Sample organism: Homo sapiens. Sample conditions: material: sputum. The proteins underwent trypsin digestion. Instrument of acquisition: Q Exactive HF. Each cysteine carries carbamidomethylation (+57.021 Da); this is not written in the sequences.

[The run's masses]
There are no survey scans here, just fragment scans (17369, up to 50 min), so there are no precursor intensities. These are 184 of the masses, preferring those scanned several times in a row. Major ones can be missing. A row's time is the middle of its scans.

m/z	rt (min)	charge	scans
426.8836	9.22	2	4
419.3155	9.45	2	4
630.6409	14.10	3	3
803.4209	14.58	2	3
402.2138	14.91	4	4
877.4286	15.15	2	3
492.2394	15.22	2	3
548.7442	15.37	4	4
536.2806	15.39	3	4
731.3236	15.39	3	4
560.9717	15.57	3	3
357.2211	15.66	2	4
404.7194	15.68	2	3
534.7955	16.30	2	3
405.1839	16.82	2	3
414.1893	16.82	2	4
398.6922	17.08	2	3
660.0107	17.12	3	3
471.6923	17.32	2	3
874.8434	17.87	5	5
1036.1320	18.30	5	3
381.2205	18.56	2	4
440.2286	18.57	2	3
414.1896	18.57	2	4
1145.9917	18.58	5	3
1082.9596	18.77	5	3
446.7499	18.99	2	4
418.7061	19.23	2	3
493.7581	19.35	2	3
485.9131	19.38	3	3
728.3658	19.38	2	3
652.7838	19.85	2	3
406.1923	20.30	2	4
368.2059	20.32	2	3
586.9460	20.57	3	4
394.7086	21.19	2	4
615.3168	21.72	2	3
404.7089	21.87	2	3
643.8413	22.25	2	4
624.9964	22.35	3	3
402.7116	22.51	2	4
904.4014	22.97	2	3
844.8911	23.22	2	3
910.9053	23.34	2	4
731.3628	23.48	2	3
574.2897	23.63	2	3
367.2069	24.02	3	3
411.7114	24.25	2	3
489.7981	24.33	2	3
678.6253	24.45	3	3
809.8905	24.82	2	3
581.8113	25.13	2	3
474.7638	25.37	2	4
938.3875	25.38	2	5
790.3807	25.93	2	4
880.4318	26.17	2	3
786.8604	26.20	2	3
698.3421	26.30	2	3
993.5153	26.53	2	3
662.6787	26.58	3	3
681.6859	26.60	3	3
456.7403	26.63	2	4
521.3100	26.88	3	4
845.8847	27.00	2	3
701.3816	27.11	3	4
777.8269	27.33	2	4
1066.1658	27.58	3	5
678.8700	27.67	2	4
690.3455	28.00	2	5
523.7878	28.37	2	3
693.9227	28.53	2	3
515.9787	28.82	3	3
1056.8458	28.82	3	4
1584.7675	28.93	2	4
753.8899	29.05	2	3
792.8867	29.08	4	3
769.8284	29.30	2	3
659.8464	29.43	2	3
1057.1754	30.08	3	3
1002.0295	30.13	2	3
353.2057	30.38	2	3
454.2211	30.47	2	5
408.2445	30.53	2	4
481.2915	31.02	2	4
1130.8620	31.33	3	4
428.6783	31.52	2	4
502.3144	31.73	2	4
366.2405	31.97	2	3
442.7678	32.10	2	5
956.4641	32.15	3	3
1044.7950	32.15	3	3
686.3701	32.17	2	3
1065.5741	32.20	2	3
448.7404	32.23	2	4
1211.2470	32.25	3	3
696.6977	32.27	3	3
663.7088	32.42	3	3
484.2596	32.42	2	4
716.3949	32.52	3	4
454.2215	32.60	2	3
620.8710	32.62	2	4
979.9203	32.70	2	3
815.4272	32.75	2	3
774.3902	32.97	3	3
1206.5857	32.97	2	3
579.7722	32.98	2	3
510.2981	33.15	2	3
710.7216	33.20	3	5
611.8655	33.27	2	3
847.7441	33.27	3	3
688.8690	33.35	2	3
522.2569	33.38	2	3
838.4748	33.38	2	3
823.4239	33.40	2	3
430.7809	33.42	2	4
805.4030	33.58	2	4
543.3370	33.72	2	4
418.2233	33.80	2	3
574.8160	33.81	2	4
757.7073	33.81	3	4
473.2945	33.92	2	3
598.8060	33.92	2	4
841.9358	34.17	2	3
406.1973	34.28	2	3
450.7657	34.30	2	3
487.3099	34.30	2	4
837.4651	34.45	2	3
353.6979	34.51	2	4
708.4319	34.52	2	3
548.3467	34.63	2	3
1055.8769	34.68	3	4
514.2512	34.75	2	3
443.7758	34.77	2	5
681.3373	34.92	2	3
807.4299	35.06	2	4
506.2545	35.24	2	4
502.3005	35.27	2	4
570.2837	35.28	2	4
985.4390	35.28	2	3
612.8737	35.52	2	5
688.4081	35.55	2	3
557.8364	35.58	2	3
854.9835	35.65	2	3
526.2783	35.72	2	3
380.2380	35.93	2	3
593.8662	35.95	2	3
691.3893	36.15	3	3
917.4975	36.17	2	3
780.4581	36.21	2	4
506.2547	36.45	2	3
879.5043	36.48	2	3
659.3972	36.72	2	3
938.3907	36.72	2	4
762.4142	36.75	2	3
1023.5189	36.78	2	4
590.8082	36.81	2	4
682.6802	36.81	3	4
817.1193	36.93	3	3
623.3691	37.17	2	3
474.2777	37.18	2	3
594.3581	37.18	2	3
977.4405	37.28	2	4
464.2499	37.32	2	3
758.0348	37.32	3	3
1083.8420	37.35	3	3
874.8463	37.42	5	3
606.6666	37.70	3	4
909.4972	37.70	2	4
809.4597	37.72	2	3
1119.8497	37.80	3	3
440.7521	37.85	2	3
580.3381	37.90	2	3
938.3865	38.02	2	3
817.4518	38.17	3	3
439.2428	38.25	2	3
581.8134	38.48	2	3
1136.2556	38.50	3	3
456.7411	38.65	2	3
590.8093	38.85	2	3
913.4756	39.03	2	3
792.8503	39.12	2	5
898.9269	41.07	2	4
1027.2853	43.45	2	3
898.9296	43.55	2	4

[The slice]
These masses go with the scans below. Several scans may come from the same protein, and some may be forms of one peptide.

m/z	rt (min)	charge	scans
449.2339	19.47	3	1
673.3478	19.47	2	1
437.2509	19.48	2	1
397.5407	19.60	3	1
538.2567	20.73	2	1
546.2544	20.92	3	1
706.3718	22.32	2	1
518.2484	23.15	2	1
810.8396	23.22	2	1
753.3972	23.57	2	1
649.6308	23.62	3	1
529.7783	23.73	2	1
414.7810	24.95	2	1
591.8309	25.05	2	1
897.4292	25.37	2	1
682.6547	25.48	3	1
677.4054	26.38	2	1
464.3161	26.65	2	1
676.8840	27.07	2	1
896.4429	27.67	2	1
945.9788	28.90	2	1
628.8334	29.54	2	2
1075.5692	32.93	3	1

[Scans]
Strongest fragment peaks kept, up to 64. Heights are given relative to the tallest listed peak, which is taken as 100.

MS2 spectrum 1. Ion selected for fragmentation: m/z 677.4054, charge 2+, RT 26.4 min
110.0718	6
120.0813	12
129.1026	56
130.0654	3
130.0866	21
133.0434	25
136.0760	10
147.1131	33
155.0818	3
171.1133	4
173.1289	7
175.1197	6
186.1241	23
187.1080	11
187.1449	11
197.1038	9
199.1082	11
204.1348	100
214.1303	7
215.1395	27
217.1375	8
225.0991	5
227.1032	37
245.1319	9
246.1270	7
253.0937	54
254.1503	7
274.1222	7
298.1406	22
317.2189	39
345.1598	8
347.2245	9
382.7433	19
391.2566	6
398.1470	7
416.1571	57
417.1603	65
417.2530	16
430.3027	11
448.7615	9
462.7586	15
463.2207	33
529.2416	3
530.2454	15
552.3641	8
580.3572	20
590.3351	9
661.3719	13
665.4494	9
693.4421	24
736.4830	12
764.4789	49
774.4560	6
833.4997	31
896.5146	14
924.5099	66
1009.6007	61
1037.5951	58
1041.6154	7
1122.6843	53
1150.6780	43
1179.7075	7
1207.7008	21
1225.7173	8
Marked peaks:
147.11 → y1
204.13 → y2
317.22 → y3
430.30 → y4
590.34 → y5
661.37 → y6
774.46 → y7
1041.62 → y10
214.13 → b2
580.36 → b6
693.44 → b7
347.22 → b7++
764.48 → b8
382.74 → b8++
924.51 → b9
462.76 → b9++
1037.60 → b10
1150.68 → b11
1207.70 → b12
129.10 → y1-H2O
130.09 → y1-NH3
186.12 → y2-H2O
187.11 → y2-NH3
197.10 → b2-NH3
552.36 → a6
665.45 → a7
736.48 → a8
896.51 → a9
1009.60 → a10
1122.68 → a11
1179.71 → a12
155.08 → internal GP
171.11 → internal LG
246.13 → internal CL-CO
254.15 → internal VGP
274.12 → internal CL
345.16 → internal LAC
133.04 → C(cam) immonium
Peptide: GRVGPLLACLLGK (confidence 99%)
Protein: Lactoperoxidase (LPO, P22079)

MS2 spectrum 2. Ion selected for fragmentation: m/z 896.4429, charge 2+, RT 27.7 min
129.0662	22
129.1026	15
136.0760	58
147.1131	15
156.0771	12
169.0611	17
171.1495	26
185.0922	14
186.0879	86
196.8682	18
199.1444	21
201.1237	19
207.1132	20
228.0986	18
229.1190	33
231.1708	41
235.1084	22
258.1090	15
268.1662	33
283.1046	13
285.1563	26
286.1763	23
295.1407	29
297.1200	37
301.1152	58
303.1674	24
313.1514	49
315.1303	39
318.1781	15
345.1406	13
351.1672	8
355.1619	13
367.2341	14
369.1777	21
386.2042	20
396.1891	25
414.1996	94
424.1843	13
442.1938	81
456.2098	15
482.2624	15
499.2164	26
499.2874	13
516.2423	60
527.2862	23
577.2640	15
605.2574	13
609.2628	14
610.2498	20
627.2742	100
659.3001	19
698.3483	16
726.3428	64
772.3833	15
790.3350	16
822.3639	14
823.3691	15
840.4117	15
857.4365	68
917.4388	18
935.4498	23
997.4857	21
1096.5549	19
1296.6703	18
Marked peaks:
231.17 → y2
857.44 → y8
229.12 → b2
414.20 → b4
527.29 → b5
772.38 → b8
935.45 → b9
840.41 → y8-NH3
396.19 → b4-H2O
917.44 → b9-H2O
201.12 → a2
386.20 → a4
499.29 → a5
285.16 → internal GQV
295.14 → internal PSQ-H2O
297.12 → internal QEG-H2O
301.12 → internal DGQ
313.15 → internal PSQ
315.13 → internal QEG
345.14 → internal SQE
442.19 → internal PSQE
499.22 → internal PSQEG
627.27 → internal PSQEGQ
136.08 → Y immonium
Peptide: LDGQISSAYPSQEGQVL (confidence 90%)
Protein: Pancreatic adenocarcinoma up-regulated factor (ZG16B, Q96DA0)

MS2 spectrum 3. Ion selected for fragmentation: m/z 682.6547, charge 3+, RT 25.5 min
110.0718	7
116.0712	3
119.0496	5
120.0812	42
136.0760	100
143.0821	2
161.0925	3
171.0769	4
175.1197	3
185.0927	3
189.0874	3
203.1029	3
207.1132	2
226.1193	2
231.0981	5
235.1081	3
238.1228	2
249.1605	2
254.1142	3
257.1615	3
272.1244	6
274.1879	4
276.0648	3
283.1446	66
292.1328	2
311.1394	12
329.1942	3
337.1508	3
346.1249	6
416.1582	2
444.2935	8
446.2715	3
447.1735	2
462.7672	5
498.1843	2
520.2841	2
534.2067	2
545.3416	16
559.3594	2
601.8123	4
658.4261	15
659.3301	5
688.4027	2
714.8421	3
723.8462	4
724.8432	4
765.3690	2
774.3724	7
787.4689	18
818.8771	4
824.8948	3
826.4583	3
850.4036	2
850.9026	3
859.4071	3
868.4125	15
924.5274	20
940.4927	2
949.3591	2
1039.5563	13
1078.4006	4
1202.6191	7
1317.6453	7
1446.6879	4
Marked peaks:
274.19 → y2
444.29 → y4
545.34 → y5
658.43 → y6
787.47 → y7
924.53 → y8
462.77 → y8++
1039.56 → y9
520.28 → y9++
1202.62 → y10
601.81 → y10++
1317.65 → y11
659.33 → y11++
1446.69 → y12
723.85 → y12++
774.37 → y13++
824.89 → y14++
868.41 → y15++
311.14 → b2
257.16 → y2-NH3
714.84 → y12-H2O++
765.37 → y13-H2O++
859.41 → y15-H2O++
283.14 → a2
161.09 → internal ST-CO
171.08 → internal ST-H2O
185.09 → internal TT-H2O
189.09 → internal ST
203.10 → internal TT
207.11 → internal FS-CO
231.10 → internal TE
235.11 → internal FS
346.12 → internal TED
416.16 → internal YDH
447.17 → internal TTED
110.07 → H immonium
120.08 → F immonium
136.08 → Y immonium
Peptide: YFSTTEDYDHEITGLRV (confidence 99%)
Protein: Pancreatic adenocarcinoma up-regulated factor (ZG16B, Q96DA0)

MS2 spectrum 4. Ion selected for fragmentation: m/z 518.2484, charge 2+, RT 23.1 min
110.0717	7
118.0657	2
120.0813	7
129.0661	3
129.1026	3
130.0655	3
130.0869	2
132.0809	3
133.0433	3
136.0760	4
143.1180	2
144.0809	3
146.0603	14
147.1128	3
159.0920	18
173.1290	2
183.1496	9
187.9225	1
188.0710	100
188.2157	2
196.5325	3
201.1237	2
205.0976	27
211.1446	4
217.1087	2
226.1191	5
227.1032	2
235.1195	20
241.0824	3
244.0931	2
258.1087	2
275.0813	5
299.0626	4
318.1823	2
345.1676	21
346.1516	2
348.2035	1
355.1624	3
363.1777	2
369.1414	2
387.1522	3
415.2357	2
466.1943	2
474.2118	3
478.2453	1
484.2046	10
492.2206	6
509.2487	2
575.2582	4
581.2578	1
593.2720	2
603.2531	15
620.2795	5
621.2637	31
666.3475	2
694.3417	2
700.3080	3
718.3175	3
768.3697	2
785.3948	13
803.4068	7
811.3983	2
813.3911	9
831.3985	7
Marked peaks:
205.10 → y1
318.18 → y2
415.24 → y3
235.12 → b2
363.18 → b3
492.22 → b4
621.26 → b5
718.32 → b6
831.40 → b7
217.11 → b2-H2O
345.17 → b3-H2O
346.15 → b3-NH3
474.21 → b4-H2O
603.25 → b5-H2O
700.31 → b6-H2O
813.39 → b7-H2O
593.27 → a5
803.41 → a7
509.25 → precursor-H2O++
183.15 → internal PL-CO
211.14 → internal PL
226.12 → internal PQ
227.10 → internal Q[Deamidated]P
258.11 → internal QE
355.16 → internal PQE
369.14 → internal QEQ[Deamidated]-H2O
387.15 → internal QEQ[Deamidated]
484.20 → internal PQEQ[Deamidated]
581.26 → internal PQEQ[Deamidated]P
694.34 → internal PQEQ[Deamidated]PL
110.07 → H immonium
159.09 → W immonium
Peptide: HPQEQ[Deamidated]PLW (confidence 99%)
Protein: Proline-rich protein 4 (PRR4, Q16378)

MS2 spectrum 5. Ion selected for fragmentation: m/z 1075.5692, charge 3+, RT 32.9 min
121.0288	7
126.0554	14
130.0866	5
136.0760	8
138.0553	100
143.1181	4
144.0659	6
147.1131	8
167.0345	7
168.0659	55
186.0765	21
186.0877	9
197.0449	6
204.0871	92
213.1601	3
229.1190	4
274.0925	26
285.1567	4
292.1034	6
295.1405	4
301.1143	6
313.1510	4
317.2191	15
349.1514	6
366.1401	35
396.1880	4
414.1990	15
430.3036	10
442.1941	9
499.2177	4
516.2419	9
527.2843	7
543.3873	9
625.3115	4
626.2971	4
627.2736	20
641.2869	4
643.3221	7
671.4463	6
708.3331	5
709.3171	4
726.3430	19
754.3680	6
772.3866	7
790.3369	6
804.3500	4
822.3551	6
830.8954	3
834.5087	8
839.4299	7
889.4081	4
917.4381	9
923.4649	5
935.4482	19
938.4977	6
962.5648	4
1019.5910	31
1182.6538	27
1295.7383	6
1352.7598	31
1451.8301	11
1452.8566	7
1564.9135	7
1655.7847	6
Relative to scan 2, this peptide measures about 1432.81 Da heavier. The peaks in common include that scan's b2, b4, b5, b8 and b9.
Marked peaks:
147.11 → y1
317.22 → y3
430.30 → y4
543.39 → y5
671.45 → y6
834.51 → y7
962.56 → y8
1019.59 → y9
1182.65 → y10
1295.74 → y11
1352.76 → y12
1451.83 → y13
1564.91 → y14
229.12 → b2
414.20 → b4
527.28 → b5
772.39 → b8
935.45 → b9
130.09 → y1-NH3
396.19 → b4-H2O
754.37 → b8-H2O
917.44 → b9-H2O
285.16 → internal GQV
295.14 → internal PSQ-H2O
301.11 → internal DGQ
313.15 → internal PSQ
349.15 → internal YGQ
442.19 → internal PSQE
499.22 → internal PSQEG
627.27 → internal PSQEGQ
136.08 → Y immonium
Peptide: LDGQISSAYPSQEGQVLVGIYGQYQLLGIK (confidence 99%)
Protein: Pancreatic adenocarcinoma up-regulated factor (ZG16B, Q96DA0)

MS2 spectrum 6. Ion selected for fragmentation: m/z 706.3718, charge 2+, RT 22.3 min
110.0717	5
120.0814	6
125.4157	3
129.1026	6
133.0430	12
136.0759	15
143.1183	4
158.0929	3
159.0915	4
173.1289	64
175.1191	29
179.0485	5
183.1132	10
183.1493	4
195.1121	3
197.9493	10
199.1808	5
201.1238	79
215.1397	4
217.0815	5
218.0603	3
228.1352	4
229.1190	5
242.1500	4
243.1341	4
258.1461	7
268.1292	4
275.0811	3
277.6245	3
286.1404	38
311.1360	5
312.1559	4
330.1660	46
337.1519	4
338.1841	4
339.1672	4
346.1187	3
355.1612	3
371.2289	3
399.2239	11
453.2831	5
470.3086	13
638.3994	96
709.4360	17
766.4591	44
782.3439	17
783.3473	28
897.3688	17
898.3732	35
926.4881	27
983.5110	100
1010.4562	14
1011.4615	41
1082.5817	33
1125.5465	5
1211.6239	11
Marked peaks:
175.12 → y1
470.31 → y4
638.40 → y6
709.44 → y7
766.46 → y8
926.49 → y9
983.51 → y10
1082.58 → y11
1211.62 → y12
201.12 → b2
330.17 → b3
158.09 → y1-NH3
453.28 → y4-NH3
183.11 → b2-H2O
312.16 → b3-H2O
173.13 → a2
215.14 → internal LE-CO
218.06 → internal GC
229.12 → internal EV
243.13 → internal LE
268.13 → internal EVG-H2O
275.08 → internal GCG
286.14 → internal EVG
346.12 → internal GCGA
399.22 → internal LEVG
133.04 → C(cam) immonium
Peptide: SLEVGCGAPAPVVR (confidence 99%)
Protein: Lactoperoxidase (LPO, P22079)

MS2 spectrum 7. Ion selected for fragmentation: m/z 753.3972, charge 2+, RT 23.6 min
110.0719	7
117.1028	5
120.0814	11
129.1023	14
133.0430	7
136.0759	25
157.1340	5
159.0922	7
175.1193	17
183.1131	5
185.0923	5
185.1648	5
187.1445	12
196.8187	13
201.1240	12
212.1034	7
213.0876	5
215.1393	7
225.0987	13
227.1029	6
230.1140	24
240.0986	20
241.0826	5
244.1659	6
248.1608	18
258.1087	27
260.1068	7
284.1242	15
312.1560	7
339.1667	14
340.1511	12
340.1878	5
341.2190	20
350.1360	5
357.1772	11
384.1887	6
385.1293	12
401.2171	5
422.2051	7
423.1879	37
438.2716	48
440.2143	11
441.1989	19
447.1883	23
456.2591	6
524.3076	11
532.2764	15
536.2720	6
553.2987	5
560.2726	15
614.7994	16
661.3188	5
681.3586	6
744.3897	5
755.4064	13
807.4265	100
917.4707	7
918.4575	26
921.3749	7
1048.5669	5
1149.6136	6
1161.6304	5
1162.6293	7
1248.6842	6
Marked peaks:
248.16 → y2
524.31 → y4
807.43 → y7
1048.57 → y9
1149.61 → y10
1248.68 → y11
258.11 → b2
357.18 → b3
129.10 → y1-H2O
917.47 → y8-H2O
918.46 → y8-NH3
240.10 → b2-H2O
241.08 → b2-NH3
339.17 → b3-H2O
340.15 → b3-NH3
440.21 → b4-H2O
441.20 → b4-NH3
553.30 → b5-H2O
681.36 → b6-H2O
230.11 → a2
744.39 → precursor-H2O++
183.11 → internal VT-H2O
187.14 → internal TL-CO
201.12 → internal VT
215.14 → internal TL
284.12 → internal PGE
350.14 → internal GEY
447.19 → internal PGEY
560.27 → internal PGEYI
661.32 → internal PGEYIT
136.08 → Y immonium
Peptide: QEVTLQPGEYITK (confidence 99%)
Protein: Pancreatic adenocarcinoma up-regulated factor (ZG16B, Q96DA0)

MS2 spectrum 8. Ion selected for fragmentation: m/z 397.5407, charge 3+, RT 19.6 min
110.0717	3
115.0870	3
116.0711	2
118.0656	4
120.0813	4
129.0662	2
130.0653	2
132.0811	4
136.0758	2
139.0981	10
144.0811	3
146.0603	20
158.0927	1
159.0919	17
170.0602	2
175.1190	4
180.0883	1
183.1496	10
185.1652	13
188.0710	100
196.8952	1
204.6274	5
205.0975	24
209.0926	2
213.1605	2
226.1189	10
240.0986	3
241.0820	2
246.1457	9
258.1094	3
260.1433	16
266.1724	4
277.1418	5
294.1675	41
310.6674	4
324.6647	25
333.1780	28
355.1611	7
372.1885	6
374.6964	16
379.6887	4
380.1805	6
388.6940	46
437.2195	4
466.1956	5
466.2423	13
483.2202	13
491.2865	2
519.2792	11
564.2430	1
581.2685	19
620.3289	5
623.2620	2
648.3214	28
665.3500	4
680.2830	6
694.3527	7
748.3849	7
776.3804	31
Marked peaks:
205.10 → y1
294.17 → b2
519.28 → b4
260.14 → b4++
648.32 → b5
324.66 → b5++
776.38 → b6
388.69 → b6++
437.22 → b7++
277.14 → b2-NH3
379.69 → b6-H2O++
380.18 → b6-NH3++
266.17 → a2
491.29 → a4
620.33 → a5
748.38 → a6
226.12 → internal PQ
240.10 → internal QE-H2O
258.11 → internal QE
355.16 → internal PQE
483.22 → internal PQEQ
110.07 → H immonium
159.09 → W immonium
Peptide: RHPQEQPLW (confidence 99%)
Protein: Proline-rich protein 4 (PRR4, Q16378)

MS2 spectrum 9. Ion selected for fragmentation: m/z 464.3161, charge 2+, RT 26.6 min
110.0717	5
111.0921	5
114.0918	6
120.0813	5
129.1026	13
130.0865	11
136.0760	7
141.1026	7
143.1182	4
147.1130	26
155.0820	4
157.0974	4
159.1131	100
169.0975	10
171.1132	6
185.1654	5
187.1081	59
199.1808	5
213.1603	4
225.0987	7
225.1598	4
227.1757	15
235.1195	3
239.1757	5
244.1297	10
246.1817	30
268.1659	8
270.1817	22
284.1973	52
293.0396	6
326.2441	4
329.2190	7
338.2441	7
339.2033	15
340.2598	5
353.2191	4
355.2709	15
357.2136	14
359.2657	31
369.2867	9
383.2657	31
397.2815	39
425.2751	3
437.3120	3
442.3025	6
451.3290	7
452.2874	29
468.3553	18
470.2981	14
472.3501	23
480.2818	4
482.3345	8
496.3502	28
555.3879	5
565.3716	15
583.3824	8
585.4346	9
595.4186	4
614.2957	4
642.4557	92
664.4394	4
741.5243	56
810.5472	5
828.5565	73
Marked peaks:
147.11 → y1
246.18 → y2
359.27 → y3
472.35 → y4
585.43 → y5
642.46 → y6
741.52 → y7
828.56 → y8
187.11 → b2
129.10 → y1-H2O
130.09 → y1-NH3
810.55 → y8-H2O
169.10 → b2-H2O
268.17 → b3-H2O
664.44 → b7-H2O
159.11 → a2
143.12 → internal GL-CO
157.10 → internal VG
171.11 → internal GL
185.17 → internal LV-CO
199.18 → internal LL-CO
213.16 → internal LV
227.18 → internal LL
244.13 → internal SVG
270.18 → internal VGL
284.20 → internal GLL
326.24 → internal LLV
340.26 → internal LLL
357.21 → internal SVGL
383.27 → internal VGLL
397.28 → internal GLLL
Peptide: VSVGLLLVK (confidence 99%)
Protein: Pancreatic adenocarcinoma up-regulated factor (ZG16B, Q96DA0)

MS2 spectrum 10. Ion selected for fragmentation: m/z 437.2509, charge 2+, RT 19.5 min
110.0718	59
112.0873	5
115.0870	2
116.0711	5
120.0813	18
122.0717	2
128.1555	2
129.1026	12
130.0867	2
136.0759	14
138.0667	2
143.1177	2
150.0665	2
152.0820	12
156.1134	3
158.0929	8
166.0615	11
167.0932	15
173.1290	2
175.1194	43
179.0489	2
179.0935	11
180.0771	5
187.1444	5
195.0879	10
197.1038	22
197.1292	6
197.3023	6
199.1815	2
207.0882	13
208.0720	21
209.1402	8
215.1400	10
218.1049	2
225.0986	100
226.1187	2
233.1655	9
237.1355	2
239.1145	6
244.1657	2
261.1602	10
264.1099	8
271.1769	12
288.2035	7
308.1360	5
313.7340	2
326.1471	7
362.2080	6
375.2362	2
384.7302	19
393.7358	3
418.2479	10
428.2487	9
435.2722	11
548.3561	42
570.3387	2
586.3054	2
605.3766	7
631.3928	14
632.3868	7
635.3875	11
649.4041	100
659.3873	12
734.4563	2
Marked peaks:
175.12 → y1
288.20 → y2
435.27 → y3
548.36 → y4
649.40 → y5
393.74 → y6++
225.10 → b2
326.15 → b3
586.31 → b5
158.09 → y1-NH3
271.18 → y2-NH3
418.25 → y3-NH3
631.39 → y5-H2O
384.73 → y6-H2O++
207.09 → b2-H2O
308.14 → b3-H2O
197.10 → a2
428.25 → precursor-H2O++
187.14 → internal TL-CO
197.13 → internal TL-H2O
215.14 → internal TL
233.17 → internal LF-CO
239.11 → internal HT
261.16 → internal LF
362.21 → internal TLF
110.07 → H immonium
112.09 → R-NH3 immonium
120.08 → F immonium
Peptide: SHTLFLR (confidence 99%)
Protein: Lactoperoxidase (LPO, P22079)

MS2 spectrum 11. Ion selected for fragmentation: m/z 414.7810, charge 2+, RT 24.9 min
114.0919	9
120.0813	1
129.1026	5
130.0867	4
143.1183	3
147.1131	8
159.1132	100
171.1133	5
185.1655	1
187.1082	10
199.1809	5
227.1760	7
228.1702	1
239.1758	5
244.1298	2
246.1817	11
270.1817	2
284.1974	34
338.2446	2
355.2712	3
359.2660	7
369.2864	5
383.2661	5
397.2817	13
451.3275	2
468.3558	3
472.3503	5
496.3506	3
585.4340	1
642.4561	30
Relative to scan 9, this peptide measures about 99.07 Da lighter. Recurring here: scan 9's y1, y2, y3, y4, y5 and y6.
Marked peaks:
147.11 → y1
246.18 → y2
359.27 → y3
472.35 → y4
585.43 → y5
642.46 → y6
187.11 → b2
244.13 → b3
129.10 → y1-H2O
130.09 → y1-NH3
228.17 → y2-H2O
159.11 → a2
143.12 → internal GL-CO
171.11 → internal GL
199.18 → internal LL-CO
227.18 → internal LL
270.18 → internal VGL
284.20 → internal GLL
383.27 → internal VGLL
397.28 → internal GLLL
Peptide: SVGLLLVK (confidence 99%)
Protein: Pancreatic adenocarcinoma up-regulated factor (ZG16B, Q96DA0)

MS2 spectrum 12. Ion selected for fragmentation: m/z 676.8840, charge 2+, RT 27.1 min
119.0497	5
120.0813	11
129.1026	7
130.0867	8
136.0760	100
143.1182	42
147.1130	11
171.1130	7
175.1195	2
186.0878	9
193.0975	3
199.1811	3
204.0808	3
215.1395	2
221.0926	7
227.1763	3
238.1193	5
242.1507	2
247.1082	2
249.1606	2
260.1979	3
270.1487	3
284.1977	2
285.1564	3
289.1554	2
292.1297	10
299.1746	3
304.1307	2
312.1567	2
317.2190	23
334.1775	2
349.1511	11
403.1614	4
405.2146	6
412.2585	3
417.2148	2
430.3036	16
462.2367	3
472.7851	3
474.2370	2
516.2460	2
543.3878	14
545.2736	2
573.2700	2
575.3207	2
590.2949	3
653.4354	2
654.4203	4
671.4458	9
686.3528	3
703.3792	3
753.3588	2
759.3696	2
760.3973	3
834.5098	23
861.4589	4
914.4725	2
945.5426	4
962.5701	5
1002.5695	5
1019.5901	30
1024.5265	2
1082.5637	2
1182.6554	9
Compared with scan 5, the neutral mass is about 1871.93 Da lighter. Recurring here: that scan's y3, y4, y5, y6, y7, y8, y9 and y10.
Marked peaks:
147.11 → y1
260.20 → y2
317.22 → y3
430.30 → y4
543.39 → y5
671.45 → y6
834.51 → y7
962.57 → y8
1019.59 → y9
1182.66 → y10
171.11 → b2
334.18 → b3
129.10 → y1-H2O
130.09 → y1-NH3
654.42 → y6-NH3
945.54 → y8-NH3
1002.57 → y9-NH3
143.12 → a2
186.09 → internal GQ
193.10 → internal YG-CO
199.18 → internal LL-CO
221.09 → internal YG
227.18 → internal LL
242.15 → internal QL
284.20 → internal LLG
292.13 → internal QY
349.15 → internal YGQ
405.21 → internal YQL
412.26 → internal QLLG
462.24 → internal IYGQ
136.08 → Y immonium
Peptide: GIYGQYQLLGIK (confidence 99%)
Protein: Pancreatic adenocarcinoma up-regulated factor (ZG16B, Q96DA0)

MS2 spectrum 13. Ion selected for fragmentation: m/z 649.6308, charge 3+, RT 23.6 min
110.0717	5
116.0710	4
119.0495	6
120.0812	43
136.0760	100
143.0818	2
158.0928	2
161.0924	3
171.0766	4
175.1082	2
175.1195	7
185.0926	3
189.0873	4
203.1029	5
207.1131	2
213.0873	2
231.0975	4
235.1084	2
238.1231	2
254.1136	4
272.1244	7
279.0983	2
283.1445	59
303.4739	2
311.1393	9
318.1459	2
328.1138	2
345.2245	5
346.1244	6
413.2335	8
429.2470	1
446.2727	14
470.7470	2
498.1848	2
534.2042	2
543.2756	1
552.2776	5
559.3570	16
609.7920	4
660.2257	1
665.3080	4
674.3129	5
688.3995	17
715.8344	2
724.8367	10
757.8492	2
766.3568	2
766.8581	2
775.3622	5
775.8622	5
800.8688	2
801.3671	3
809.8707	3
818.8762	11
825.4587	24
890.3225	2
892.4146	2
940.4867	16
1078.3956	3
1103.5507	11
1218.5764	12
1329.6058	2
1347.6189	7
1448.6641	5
Against scan 3, this peptide measures about 99.07 Da lighter. The peaks in common include that scan's b2. Shifted by that mass: that scan's y2 to 175.12 (y1 here), y4 to 345.22 (y3 here), y5 to 446.27 (y4 here), y6 to 559.36 (y5 here), y7 to 688.40 (y6 here).
Marked peaks:
175.12 → y1
345.22 → y3
446.27 → y4
559.36 → y5
688.40 → y6
825.46 → y7
413.23 → y7++
940.49 → y8
470.75 → y8++
1103.55 → y9
552.28 → y9++
1218.58 → y10
609.79 → y10++
1347.62 → y11
674.31 → y11++
1448.66 → y12
724.84 → y12++
775.36 → y13++
818.88 → y14++
892.41 → y15++
311.14 → b2
158.09 → y1-NH3
429.25 → y4-NH3
543.28 → y9-H2O++
1329.61 → y11-H2O
665.31 → y11-H2O++
715.83 → y12-H2O++
766.36 → y13-H2O++
809.87 → y14-H2O++
283.14 → a2
161.09 → internal ST-CO
171.08 → internal ST-H2O
175.11 → internal TT-CO
185.09 → internal TT-H2O
189.09 → internal ST
203.10 → internal TT
207.11 → internal FS-CO
213.09 → internal TE-H2O
231.10 → internal TE
235.11 → internal FS
279.10 → internal DY
328.11 → internal TED-H2O
346.12 → internal TED
110.07 → H immonium
120.08 → F immonium
136.08 → Y immonium
766.86 → y13-H2O++ 13C
775.86 → y13++ 13C
Peptide: YFSTTEDYDHEITGLR (confidence 99%)
Protein: Pancreatic adenocarcinoma up-regulated factor (ZG16B, Q96DA0)

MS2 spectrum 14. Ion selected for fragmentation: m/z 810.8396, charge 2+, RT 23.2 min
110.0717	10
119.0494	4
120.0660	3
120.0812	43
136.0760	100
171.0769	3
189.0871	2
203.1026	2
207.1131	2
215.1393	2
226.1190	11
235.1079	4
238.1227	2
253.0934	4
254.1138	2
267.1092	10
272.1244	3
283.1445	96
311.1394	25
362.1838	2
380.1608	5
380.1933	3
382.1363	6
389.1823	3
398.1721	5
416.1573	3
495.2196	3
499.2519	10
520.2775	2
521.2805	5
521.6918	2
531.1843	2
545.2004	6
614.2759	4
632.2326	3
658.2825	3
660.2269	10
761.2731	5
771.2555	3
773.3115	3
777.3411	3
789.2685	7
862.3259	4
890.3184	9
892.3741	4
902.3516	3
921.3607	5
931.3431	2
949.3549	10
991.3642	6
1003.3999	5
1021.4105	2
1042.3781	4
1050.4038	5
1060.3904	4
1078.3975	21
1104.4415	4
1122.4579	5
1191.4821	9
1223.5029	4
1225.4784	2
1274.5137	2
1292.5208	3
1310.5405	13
Compared with scan 13, this peptide measures about 326.21 Da lighter. Shared peaks include that scan's b2. Shifted by that mass: that scan's y4 to 120.07 (y1 here), y7 to 499.25 (y4 here), y8 to 614.28 (y5 here), y9 to 777.34 (y6 here), y10 to 892.37 (y7 here).
Marked peaks:
120.07 → y1
499.25 → y4
614.28 → y5
777.34 → y6
892.37 → y7
1021.41 → y8
1122.46 → y9
1223.50 → y10
1310.54 → y11
311.14 → b2
398.17 → b3
215.14 → y2-H2O
1003.40 → y8-H2O
1104.44 → y9-H2O
1292.52 → y11-H2O
380.16 → b3-H2O
283.14 → a2
171.08 → internal ST-H2O
189.09 → internal ST
203.10 → internal TT
207.11 → internal FS-CO
235.11 → internal FS
253.09 → internal DH
267.11 → internal HE
362.18 → internal HEI-H2O
380.19 → internal HEI
382.14 → internal DHE
416.16 → internal YDH
495.22 → internal DHEI
531.18 → internal DYDH
545.20 → internal YDHE
110.07 → H immonium
120.08 → F immonium
136.08 → Y immonium
Peptide: YFSTTEDYDHEIT (confidence 99%)
Protein: Pancreatic adenocarcinoma up-regulated factor (ZG16B, Q96DA0)

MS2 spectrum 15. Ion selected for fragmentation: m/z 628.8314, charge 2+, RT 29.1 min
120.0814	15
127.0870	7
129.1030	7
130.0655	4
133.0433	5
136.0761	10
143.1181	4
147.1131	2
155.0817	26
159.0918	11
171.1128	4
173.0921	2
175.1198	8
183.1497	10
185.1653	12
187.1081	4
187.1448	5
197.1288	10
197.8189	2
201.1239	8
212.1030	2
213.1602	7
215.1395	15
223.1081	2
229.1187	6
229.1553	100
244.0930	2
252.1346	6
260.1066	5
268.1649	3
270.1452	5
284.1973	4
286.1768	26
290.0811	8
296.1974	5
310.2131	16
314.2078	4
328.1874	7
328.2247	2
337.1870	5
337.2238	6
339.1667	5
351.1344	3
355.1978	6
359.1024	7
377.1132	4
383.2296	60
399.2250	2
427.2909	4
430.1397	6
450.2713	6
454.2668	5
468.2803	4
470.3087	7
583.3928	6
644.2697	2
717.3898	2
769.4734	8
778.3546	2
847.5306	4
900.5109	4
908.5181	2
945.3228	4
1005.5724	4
Marked peaks:
229.16 → y2
286.18 → y3
383.23 → y4
454.27 → y5
215.14 → b2
328.22 → b3
427.29 → b4
268.16 → y3-H2O
197.13 → b2-H2O
310.21 → b3-H2O
187.14 → a2
127.09 → internal PG-CO
155.08 → internal PG
185.17 → internal LV-CO
213.16 → internal LV
252.13 → internal PGP
260.11 → internal VC
290.08 → internal CE
296.20 → internal TLV-H2O
314.21 → internal TLV
359.10 → internal CES-H2O
377.11 → internal CES
133.04 → C(cam) immonium
Peptide: LTLVCESAPGPI (confidence 99%)
Protein: Rho GDP-dissociation inhibitor 2 (ARHGDIB, P52566)

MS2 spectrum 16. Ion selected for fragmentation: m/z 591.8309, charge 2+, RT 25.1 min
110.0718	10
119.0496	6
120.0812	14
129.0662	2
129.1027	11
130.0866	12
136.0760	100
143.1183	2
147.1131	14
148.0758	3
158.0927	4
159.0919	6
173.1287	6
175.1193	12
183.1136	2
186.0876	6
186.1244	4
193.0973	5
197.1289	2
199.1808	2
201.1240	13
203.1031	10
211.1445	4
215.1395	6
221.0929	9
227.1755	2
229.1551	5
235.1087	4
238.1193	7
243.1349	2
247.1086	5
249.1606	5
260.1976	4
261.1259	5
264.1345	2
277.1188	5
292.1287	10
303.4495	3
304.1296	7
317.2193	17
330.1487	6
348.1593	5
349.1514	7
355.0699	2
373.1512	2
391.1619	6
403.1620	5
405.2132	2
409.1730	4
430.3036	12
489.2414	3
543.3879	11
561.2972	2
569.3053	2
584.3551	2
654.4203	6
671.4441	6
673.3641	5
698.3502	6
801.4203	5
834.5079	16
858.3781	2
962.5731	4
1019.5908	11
Compared with scan 12, this peptide measures about 170.11 Da lighter. Recurring here: that scan's y2, y3, y4, y5, y6, y7, y8 and y9.
Marked peaks:
147.11 → y1
260.20 → y2
317.22 → y3
430.30 → y4
543.39 → y5
671.44 → y6
834.51 → y7
962.57 → y8
1019.59 → y9
221.09 → b2
349.15 → b3
129.10 → y1-H2O
130.09 → y1-NH3
654.42 → y6-NH3
193.10 → a2
158.09 → internal GQ-CO
186.09 → internal GQ
199.18 → internal LL-CO
227.18 → internal LL
264.13 → internal QY-CO
292.13 → internal QY
405.21 → internal YQL
136.08 → Y immonium
Peptide: YGQYQLLGIK (confidence 99%)
Protein: Pancreatic adenocarcinoma up-regulated factor (ZG16B, Q96DA0)

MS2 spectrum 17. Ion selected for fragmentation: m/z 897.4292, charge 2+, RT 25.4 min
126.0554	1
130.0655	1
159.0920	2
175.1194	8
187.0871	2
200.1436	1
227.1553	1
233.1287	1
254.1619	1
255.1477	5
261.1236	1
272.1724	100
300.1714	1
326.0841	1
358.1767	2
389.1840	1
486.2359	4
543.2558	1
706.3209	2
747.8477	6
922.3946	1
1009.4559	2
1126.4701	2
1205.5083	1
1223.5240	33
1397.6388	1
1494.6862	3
Marked peaks:
175.12 → y1
272.17 → y2
1009.46 → y9
1397.64 → y12
1494.69 → y13
747.85 → y13++
300.17 → b2
254.16 → y2-H2O
255.15 → y2-NH3
233.13 → internal PY-CO
261.12 → internal PY
358.18 → internal PPY
389.18 → internal PYQ
486.24 → internal PPYQ
543.26 → internal PPYQG
706.32 → internal PPYQGY
159.09 → W immonium
Peptide: WIPPYQGYSESVDPR (confidence 90%)
Protein: Lactoperoxidase (LPO, P22079)

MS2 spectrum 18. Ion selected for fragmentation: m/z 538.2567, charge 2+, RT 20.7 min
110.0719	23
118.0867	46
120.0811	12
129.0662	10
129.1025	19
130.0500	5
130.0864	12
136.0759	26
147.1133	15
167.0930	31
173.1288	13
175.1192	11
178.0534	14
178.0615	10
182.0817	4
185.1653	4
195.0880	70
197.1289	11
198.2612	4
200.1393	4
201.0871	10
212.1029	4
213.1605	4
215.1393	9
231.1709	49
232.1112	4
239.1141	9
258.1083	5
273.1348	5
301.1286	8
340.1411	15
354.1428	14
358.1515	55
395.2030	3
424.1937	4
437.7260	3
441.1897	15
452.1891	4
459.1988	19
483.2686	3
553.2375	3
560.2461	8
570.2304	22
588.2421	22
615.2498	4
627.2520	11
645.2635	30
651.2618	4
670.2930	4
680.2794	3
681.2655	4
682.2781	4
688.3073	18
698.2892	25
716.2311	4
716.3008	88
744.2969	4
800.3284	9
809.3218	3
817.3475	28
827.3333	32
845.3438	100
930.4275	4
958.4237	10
Marked peaks:
118.09 → y1
231.17 → y2
195.09 → b2
358.15 → b3
459.20 → b4
588.24 → b5
645.26 → b6
716.30 → b7
845.34 → b8
958.42 → b9
213.16 → y2-H2O
340.14 → b3-H2O
441.19 → b4-H2O
570.23 → b5-H2O
627.25 → b6-H2O
698.29 → b7-H2O
827.33 → b8-H2O
167.09 → a2
560.25 → a5
688.31 → a7
817.35 → a8
930.43 → a9
129.07 → internal GA
201.09 → internal AE
258.11 → internal EGA
273.13 → internal HY-CO
301.13 → internal HY
110.07 → H immonium
136.08 → Y immonium
Peptide: GHYTEGAELV (confidence 99%)
Protein: Tubulin beta-4B chain (TUBB4B, P68371) (or a close relative)

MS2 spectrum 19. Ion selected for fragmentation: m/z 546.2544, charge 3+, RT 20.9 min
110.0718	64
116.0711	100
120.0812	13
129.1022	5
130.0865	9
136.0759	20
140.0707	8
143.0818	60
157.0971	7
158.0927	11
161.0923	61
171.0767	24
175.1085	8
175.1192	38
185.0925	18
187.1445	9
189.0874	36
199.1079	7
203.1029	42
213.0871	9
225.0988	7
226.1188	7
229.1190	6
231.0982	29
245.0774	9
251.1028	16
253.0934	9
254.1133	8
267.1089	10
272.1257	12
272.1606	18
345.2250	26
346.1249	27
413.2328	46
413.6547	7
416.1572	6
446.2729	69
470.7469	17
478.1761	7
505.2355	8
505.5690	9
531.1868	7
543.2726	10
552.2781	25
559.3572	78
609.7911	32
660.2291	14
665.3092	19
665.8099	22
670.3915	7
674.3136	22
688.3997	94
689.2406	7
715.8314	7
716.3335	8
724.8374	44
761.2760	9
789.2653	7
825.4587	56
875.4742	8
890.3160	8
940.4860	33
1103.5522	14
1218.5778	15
Compared with scan 13, the neutral mass is about 310.13 Da lighter. Recurring here: scan 13's y8, y8++, y9, y9++, y10, y10++, y11++ and y12++.
Marked peaks:
175.12 → y1
345.23 → y3
446.27 → y4
559.36 → y5
688.40 → y6
825.46 → y7
413.23 → y7++
940.49 → y8
470.75 → y8++
1103.55 → y9
552.28 → y9++
1218.58 → y10
609.79 → y10++
674.31 → y11++
724.84 → y12++
189.09 → b2
158.09 → y1-NH3
670.39 → y6-H2O
543.27 → y9-H2O++
665.31 → y11-H2O++
715.83 → y12-H2O++
171.08 → b2-H2O
272.13 → b3-H2O
161.09 → a2
175.11 → internal TT-CO
185.09 → internal TT-H2O
203.10 → internal TT
213.09 → internal TE-H2O
225.10 → internal DH-CO
231.10 → internal TE
245.08 → internal ED
253.09 → internal DH
267.11 → internal HE
272.16 → internal ITG
346.12 → internal TED
416.16 → internal YDH
531.19 → internal DYDH
110.07 → H immonium
136.08 → Y immonium
665.81 → y11-H2O++ 13C
716.33 → y12-H2O++ 13C
Peptide: STTEDYDHEITGLR (confidence 99%)
Protein: Pancreatic adenocarcinoma up-regulated factor (ZG16B, Q96DA0)

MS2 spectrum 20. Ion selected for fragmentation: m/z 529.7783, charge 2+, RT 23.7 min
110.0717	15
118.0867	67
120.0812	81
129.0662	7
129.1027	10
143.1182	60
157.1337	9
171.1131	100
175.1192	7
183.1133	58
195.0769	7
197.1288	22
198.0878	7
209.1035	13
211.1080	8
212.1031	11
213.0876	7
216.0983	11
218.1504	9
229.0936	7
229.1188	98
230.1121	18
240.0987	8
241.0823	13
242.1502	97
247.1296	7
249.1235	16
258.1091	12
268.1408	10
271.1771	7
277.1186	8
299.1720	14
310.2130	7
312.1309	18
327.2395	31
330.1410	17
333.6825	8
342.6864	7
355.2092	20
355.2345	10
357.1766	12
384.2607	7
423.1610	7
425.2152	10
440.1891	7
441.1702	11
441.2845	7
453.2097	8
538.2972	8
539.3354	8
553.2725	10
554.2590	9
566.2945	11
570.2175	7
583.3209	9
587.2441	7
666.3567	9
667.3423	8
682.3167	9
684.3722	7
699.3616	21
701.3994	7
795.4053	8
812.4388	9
Marked peaks:
118.09 → y1
247.13 → y2
171.11 → b2
242.15 → b3
355.23 → b4
583.32 → b7
684.37 → b8
229.12 → y2-H2O
357.18 → y3-H2O
566.29 → b7-NH3
666.36 → b8-H2O
667.34 → b8-NH3
795.41 → b9-NH3
143.12 → a2
327.24 → a4
129.07 → internal GA
198.09 → internal NT-H2O
212.10 → internal TQ-H2O
216.10 → internal NT
229.09 → internal GGN
230.11 → internal TQ
240.10 → internal QE-H2O
258.11 → internal QE
299.17 → internal GALG
330.14 → internal GGNT
Peptide: LGALGGNTQEV (confidence 99%)
Protein: Pancreatic adenocarcinoma up-regulated factor (ZG16B, Q96DA0)

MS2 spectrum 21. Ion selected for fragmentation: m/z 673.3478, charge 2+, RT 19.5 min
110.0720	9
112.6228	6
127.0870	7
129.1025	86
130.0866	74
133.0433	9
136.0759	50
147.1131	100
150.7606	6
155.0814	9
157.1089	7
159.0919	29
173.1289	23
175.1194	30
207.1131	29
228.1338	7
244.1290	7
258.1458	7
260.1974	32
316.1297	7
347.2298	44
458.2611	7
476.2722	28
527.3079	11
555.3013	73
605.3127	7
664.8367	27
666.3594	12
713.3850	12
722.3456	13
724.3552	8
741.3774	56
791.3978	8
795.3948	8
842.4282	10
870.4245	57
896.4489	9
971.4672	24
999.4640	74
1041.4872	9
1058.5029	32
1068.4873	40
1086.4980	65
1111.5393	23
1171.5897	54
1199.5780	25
Marked peaks:
147.11 → y1
260.20 → y2
347.23 → y3
476.27 → y4
605.31 → y5
791.40 → y6
555.30 → b5
741.38 → b6
870.42 → b7
999.46 → b8
1086.50 → b9
1199.58 → b10
129.10 → y1-H2O
130.09 → y1-NH3
458.26 → y4-H2O
724.36 → b6-NH3
1068.49 → b9-H2O
527.31 → a5
713.39 → a6
842.43 → a7
971.47 → a8
1058.50 → a9
1171.59 → a10
664.84 → precursor-NH3++
228.13 → internal QV
316.13 → internal WE
159.09 → W immonium
Peptide: RNGQVWEESLK (confidence 99%)
Protein: Lactoperoxidase (LPO, P22079)

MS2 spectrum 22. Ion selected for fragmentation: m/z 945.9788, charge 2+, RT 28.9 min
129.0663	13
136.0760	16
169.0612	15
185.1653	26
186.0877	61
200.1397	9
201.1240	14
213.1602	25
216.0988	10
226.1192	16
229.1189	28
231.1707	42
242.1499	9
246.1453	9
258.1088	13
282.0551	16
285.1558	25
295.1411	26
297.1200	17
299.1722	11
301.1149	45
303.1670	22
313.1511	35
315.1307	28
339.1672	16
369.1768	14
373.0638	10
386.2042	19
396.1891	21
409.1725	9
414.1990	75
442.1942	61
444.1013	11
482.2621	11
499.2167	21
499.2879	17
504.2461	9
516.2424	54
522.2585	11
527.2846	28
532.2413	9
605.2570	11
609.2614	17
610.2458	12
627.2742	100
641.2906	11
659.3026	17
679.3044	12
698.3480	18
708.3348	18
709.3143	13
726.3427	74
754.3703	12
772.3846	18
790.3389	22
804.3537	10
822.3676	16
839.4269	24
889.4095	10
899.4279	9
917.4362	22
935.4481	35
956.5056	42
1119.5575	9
Compared with scan 2, this peptide measures about 99.07 Da heavier. The peaks in common include that scan's b2, b4, b5, b8 and b9. Moved by the same mass: scan 2's y8 to 956.51 (y9 here).
Marked peaks:
231.17 → y2
956.51 → y9
229.12 → b2
414.20 → b4
527.28 → b5
772.38 → b8
935.45 → b9
213.16 → y2-H2O
396.19 → b4-H2O
754.37 → b8-H2O
917.44 → b9-H2O
201.12 → a2
386.20 → a4
499.29 → a5
285.16 → internal GQV
295.14 → internal PSQ-H2O
297.12 → internal QEG-H2O
299.17 → internal GQI
301.11 → internal DGQ
313.15 → internal PSQ
315.13 → internal QEG
409.17 → internal SSAY
442.19 → internal PSQE
499.22 → internal PSQEG
627.27 → internal PSQEGQ
136.08 → Y immonium
Peptide: LDGQISSAYPSQEGQVLV (confidence 90%)
Protein: Pancreatic adenocarcinoma up-regulated factor (ZG16B, Q96DA0)

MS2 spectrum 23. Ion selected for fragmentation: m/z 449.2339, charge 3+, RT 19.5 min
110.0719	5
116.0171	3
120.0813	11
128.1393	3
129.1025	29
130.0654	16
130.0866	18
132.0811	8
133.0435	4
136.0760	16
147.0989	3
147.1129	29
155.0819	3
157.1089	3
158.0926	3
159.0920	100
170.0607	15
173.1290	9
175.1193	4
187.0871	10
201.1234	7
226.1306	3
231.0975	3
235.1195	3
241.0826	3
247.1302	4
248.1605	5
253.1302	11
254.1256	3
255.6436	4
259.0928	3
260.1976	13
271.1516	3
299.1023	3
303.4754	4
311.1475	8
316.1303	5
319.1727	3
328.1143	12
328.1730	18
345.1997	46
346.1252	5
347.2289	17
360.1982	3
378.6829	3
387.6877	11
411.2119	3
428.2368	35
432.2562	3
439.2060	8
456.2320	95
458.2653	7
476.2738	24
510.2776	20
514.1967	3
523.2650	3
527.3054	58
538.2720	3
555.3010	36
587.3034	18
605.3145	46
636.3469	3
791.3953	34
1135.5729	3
Same neutral mass as scan 21, in a different charge state and at about the same time. Recurring here: that scan's b5, y1, y2, y3, y4, y5 and y6.
Marked peaks:
147.11 → y1
260.20 → y2
347.23 → y3
476.27 → y4
605.31 → y5
791.40 → y6
538.27 → y9++
271.15 → b2
328.17 → b3
456.23 → b4
555.30 → b5
129.10 → y1-H2O
130.09 → y1-NH3
458.27 → y4-H2O
587.30 → y5-H2O
387.69 → y6-NH3++
254.13 → b2-NH3
311.15 → b3-NH3
439.21 → b4-NH3
428.24 → a4
527.31 → a5
173.13 → internal SL-CO
201.12 → internal SL
231.10 → internal EE-CO
241.08 → internal EE-H2O
259.09 → internal EE
316.13 → internal WE
328.11 → internal EES-H2O
346.13 → internal EES
159.09 → W immonium
Peptide: RNGQVWEESLK (confidence 99%)
Protein: Lactoperoxidase (LPO, P22079)

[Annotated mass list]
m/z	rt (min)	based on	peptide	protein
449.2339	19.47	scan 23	RNGQVWEESLK	LPO
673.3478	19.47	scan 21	RNGQVWEESLK	LPO
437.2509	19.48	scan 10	SHTLFLR	LPO
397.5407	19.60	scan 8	RHPQEQPLW	PRR4
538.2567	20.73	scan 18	GHYTEGAELV	TUBB4B (or a close relative)
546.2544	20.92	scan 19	STTEDYDHEITGLR	ZG16B
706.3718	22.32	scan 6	SLEVGCGAPAPVVR	LPO
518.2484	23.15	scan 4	HPQEQ[Deamidated]PLW	PRR4
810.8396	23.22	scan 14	YFSTTEDYDHEIT	ZG16B
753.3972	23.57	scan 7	QEVTLQPGEYITK	ZG16B
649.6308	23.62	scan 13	YFSTTEDYDHEITGLR	ZG16B
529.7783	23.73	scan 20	LGALGGNTQEV	ZG16B
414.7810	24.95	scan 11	SVGLLLVK	ZG16B
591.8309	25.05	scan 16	YGQYQLLGIK	ZG16B
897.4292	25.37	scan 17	WIPPYQGYSESVDPR	LPO
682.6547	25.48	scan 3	YFSTTEDYDHEITGLRV	ZG16B
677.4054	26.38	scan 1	GRVGPLLACLLGK	LPO
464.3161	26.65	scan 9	VSVGLLLVK	ZG16B
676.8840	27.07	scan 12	GIYGQYQLLGIK	ZG16B
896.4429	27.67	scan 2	LDGQISSAYPSQEGQVL	ZG16B
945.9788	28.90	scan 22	LDGQISSAYPSQEGQVLV	ZG16B
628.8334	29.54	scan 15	LTLVCESAPGPI	ARHGDIB
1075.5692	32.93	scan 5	LDGQISSAYPSQEGQVLVGIYGQYQLLGIK	ZG16B

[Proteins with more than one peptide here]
- Scans 1, 6, 10, 17, 21 and 23: 5 peptides of Lactoperoxidase (LPO, P22079). These scans cover residues 86-96, 118-131, 382-388, 441-455 and 622-634 of its 712 residues.
- Scans 2, 3, 5, 7, 9, 11, 12, 13, 14, 16, 19, 20 and 22: 13 peptides of Pancreatic adenocarcinoma up-regulated factor (ZG16B, Q96DA0). These scans cover residues 27-51, 65-85 and 112-141 of its 172 residues.
- Scans 4 and 8: 2 peptides of Proline-rich protein 4 (PRR4, Q16378). These scans cover residues 126-134 of its 134 residues.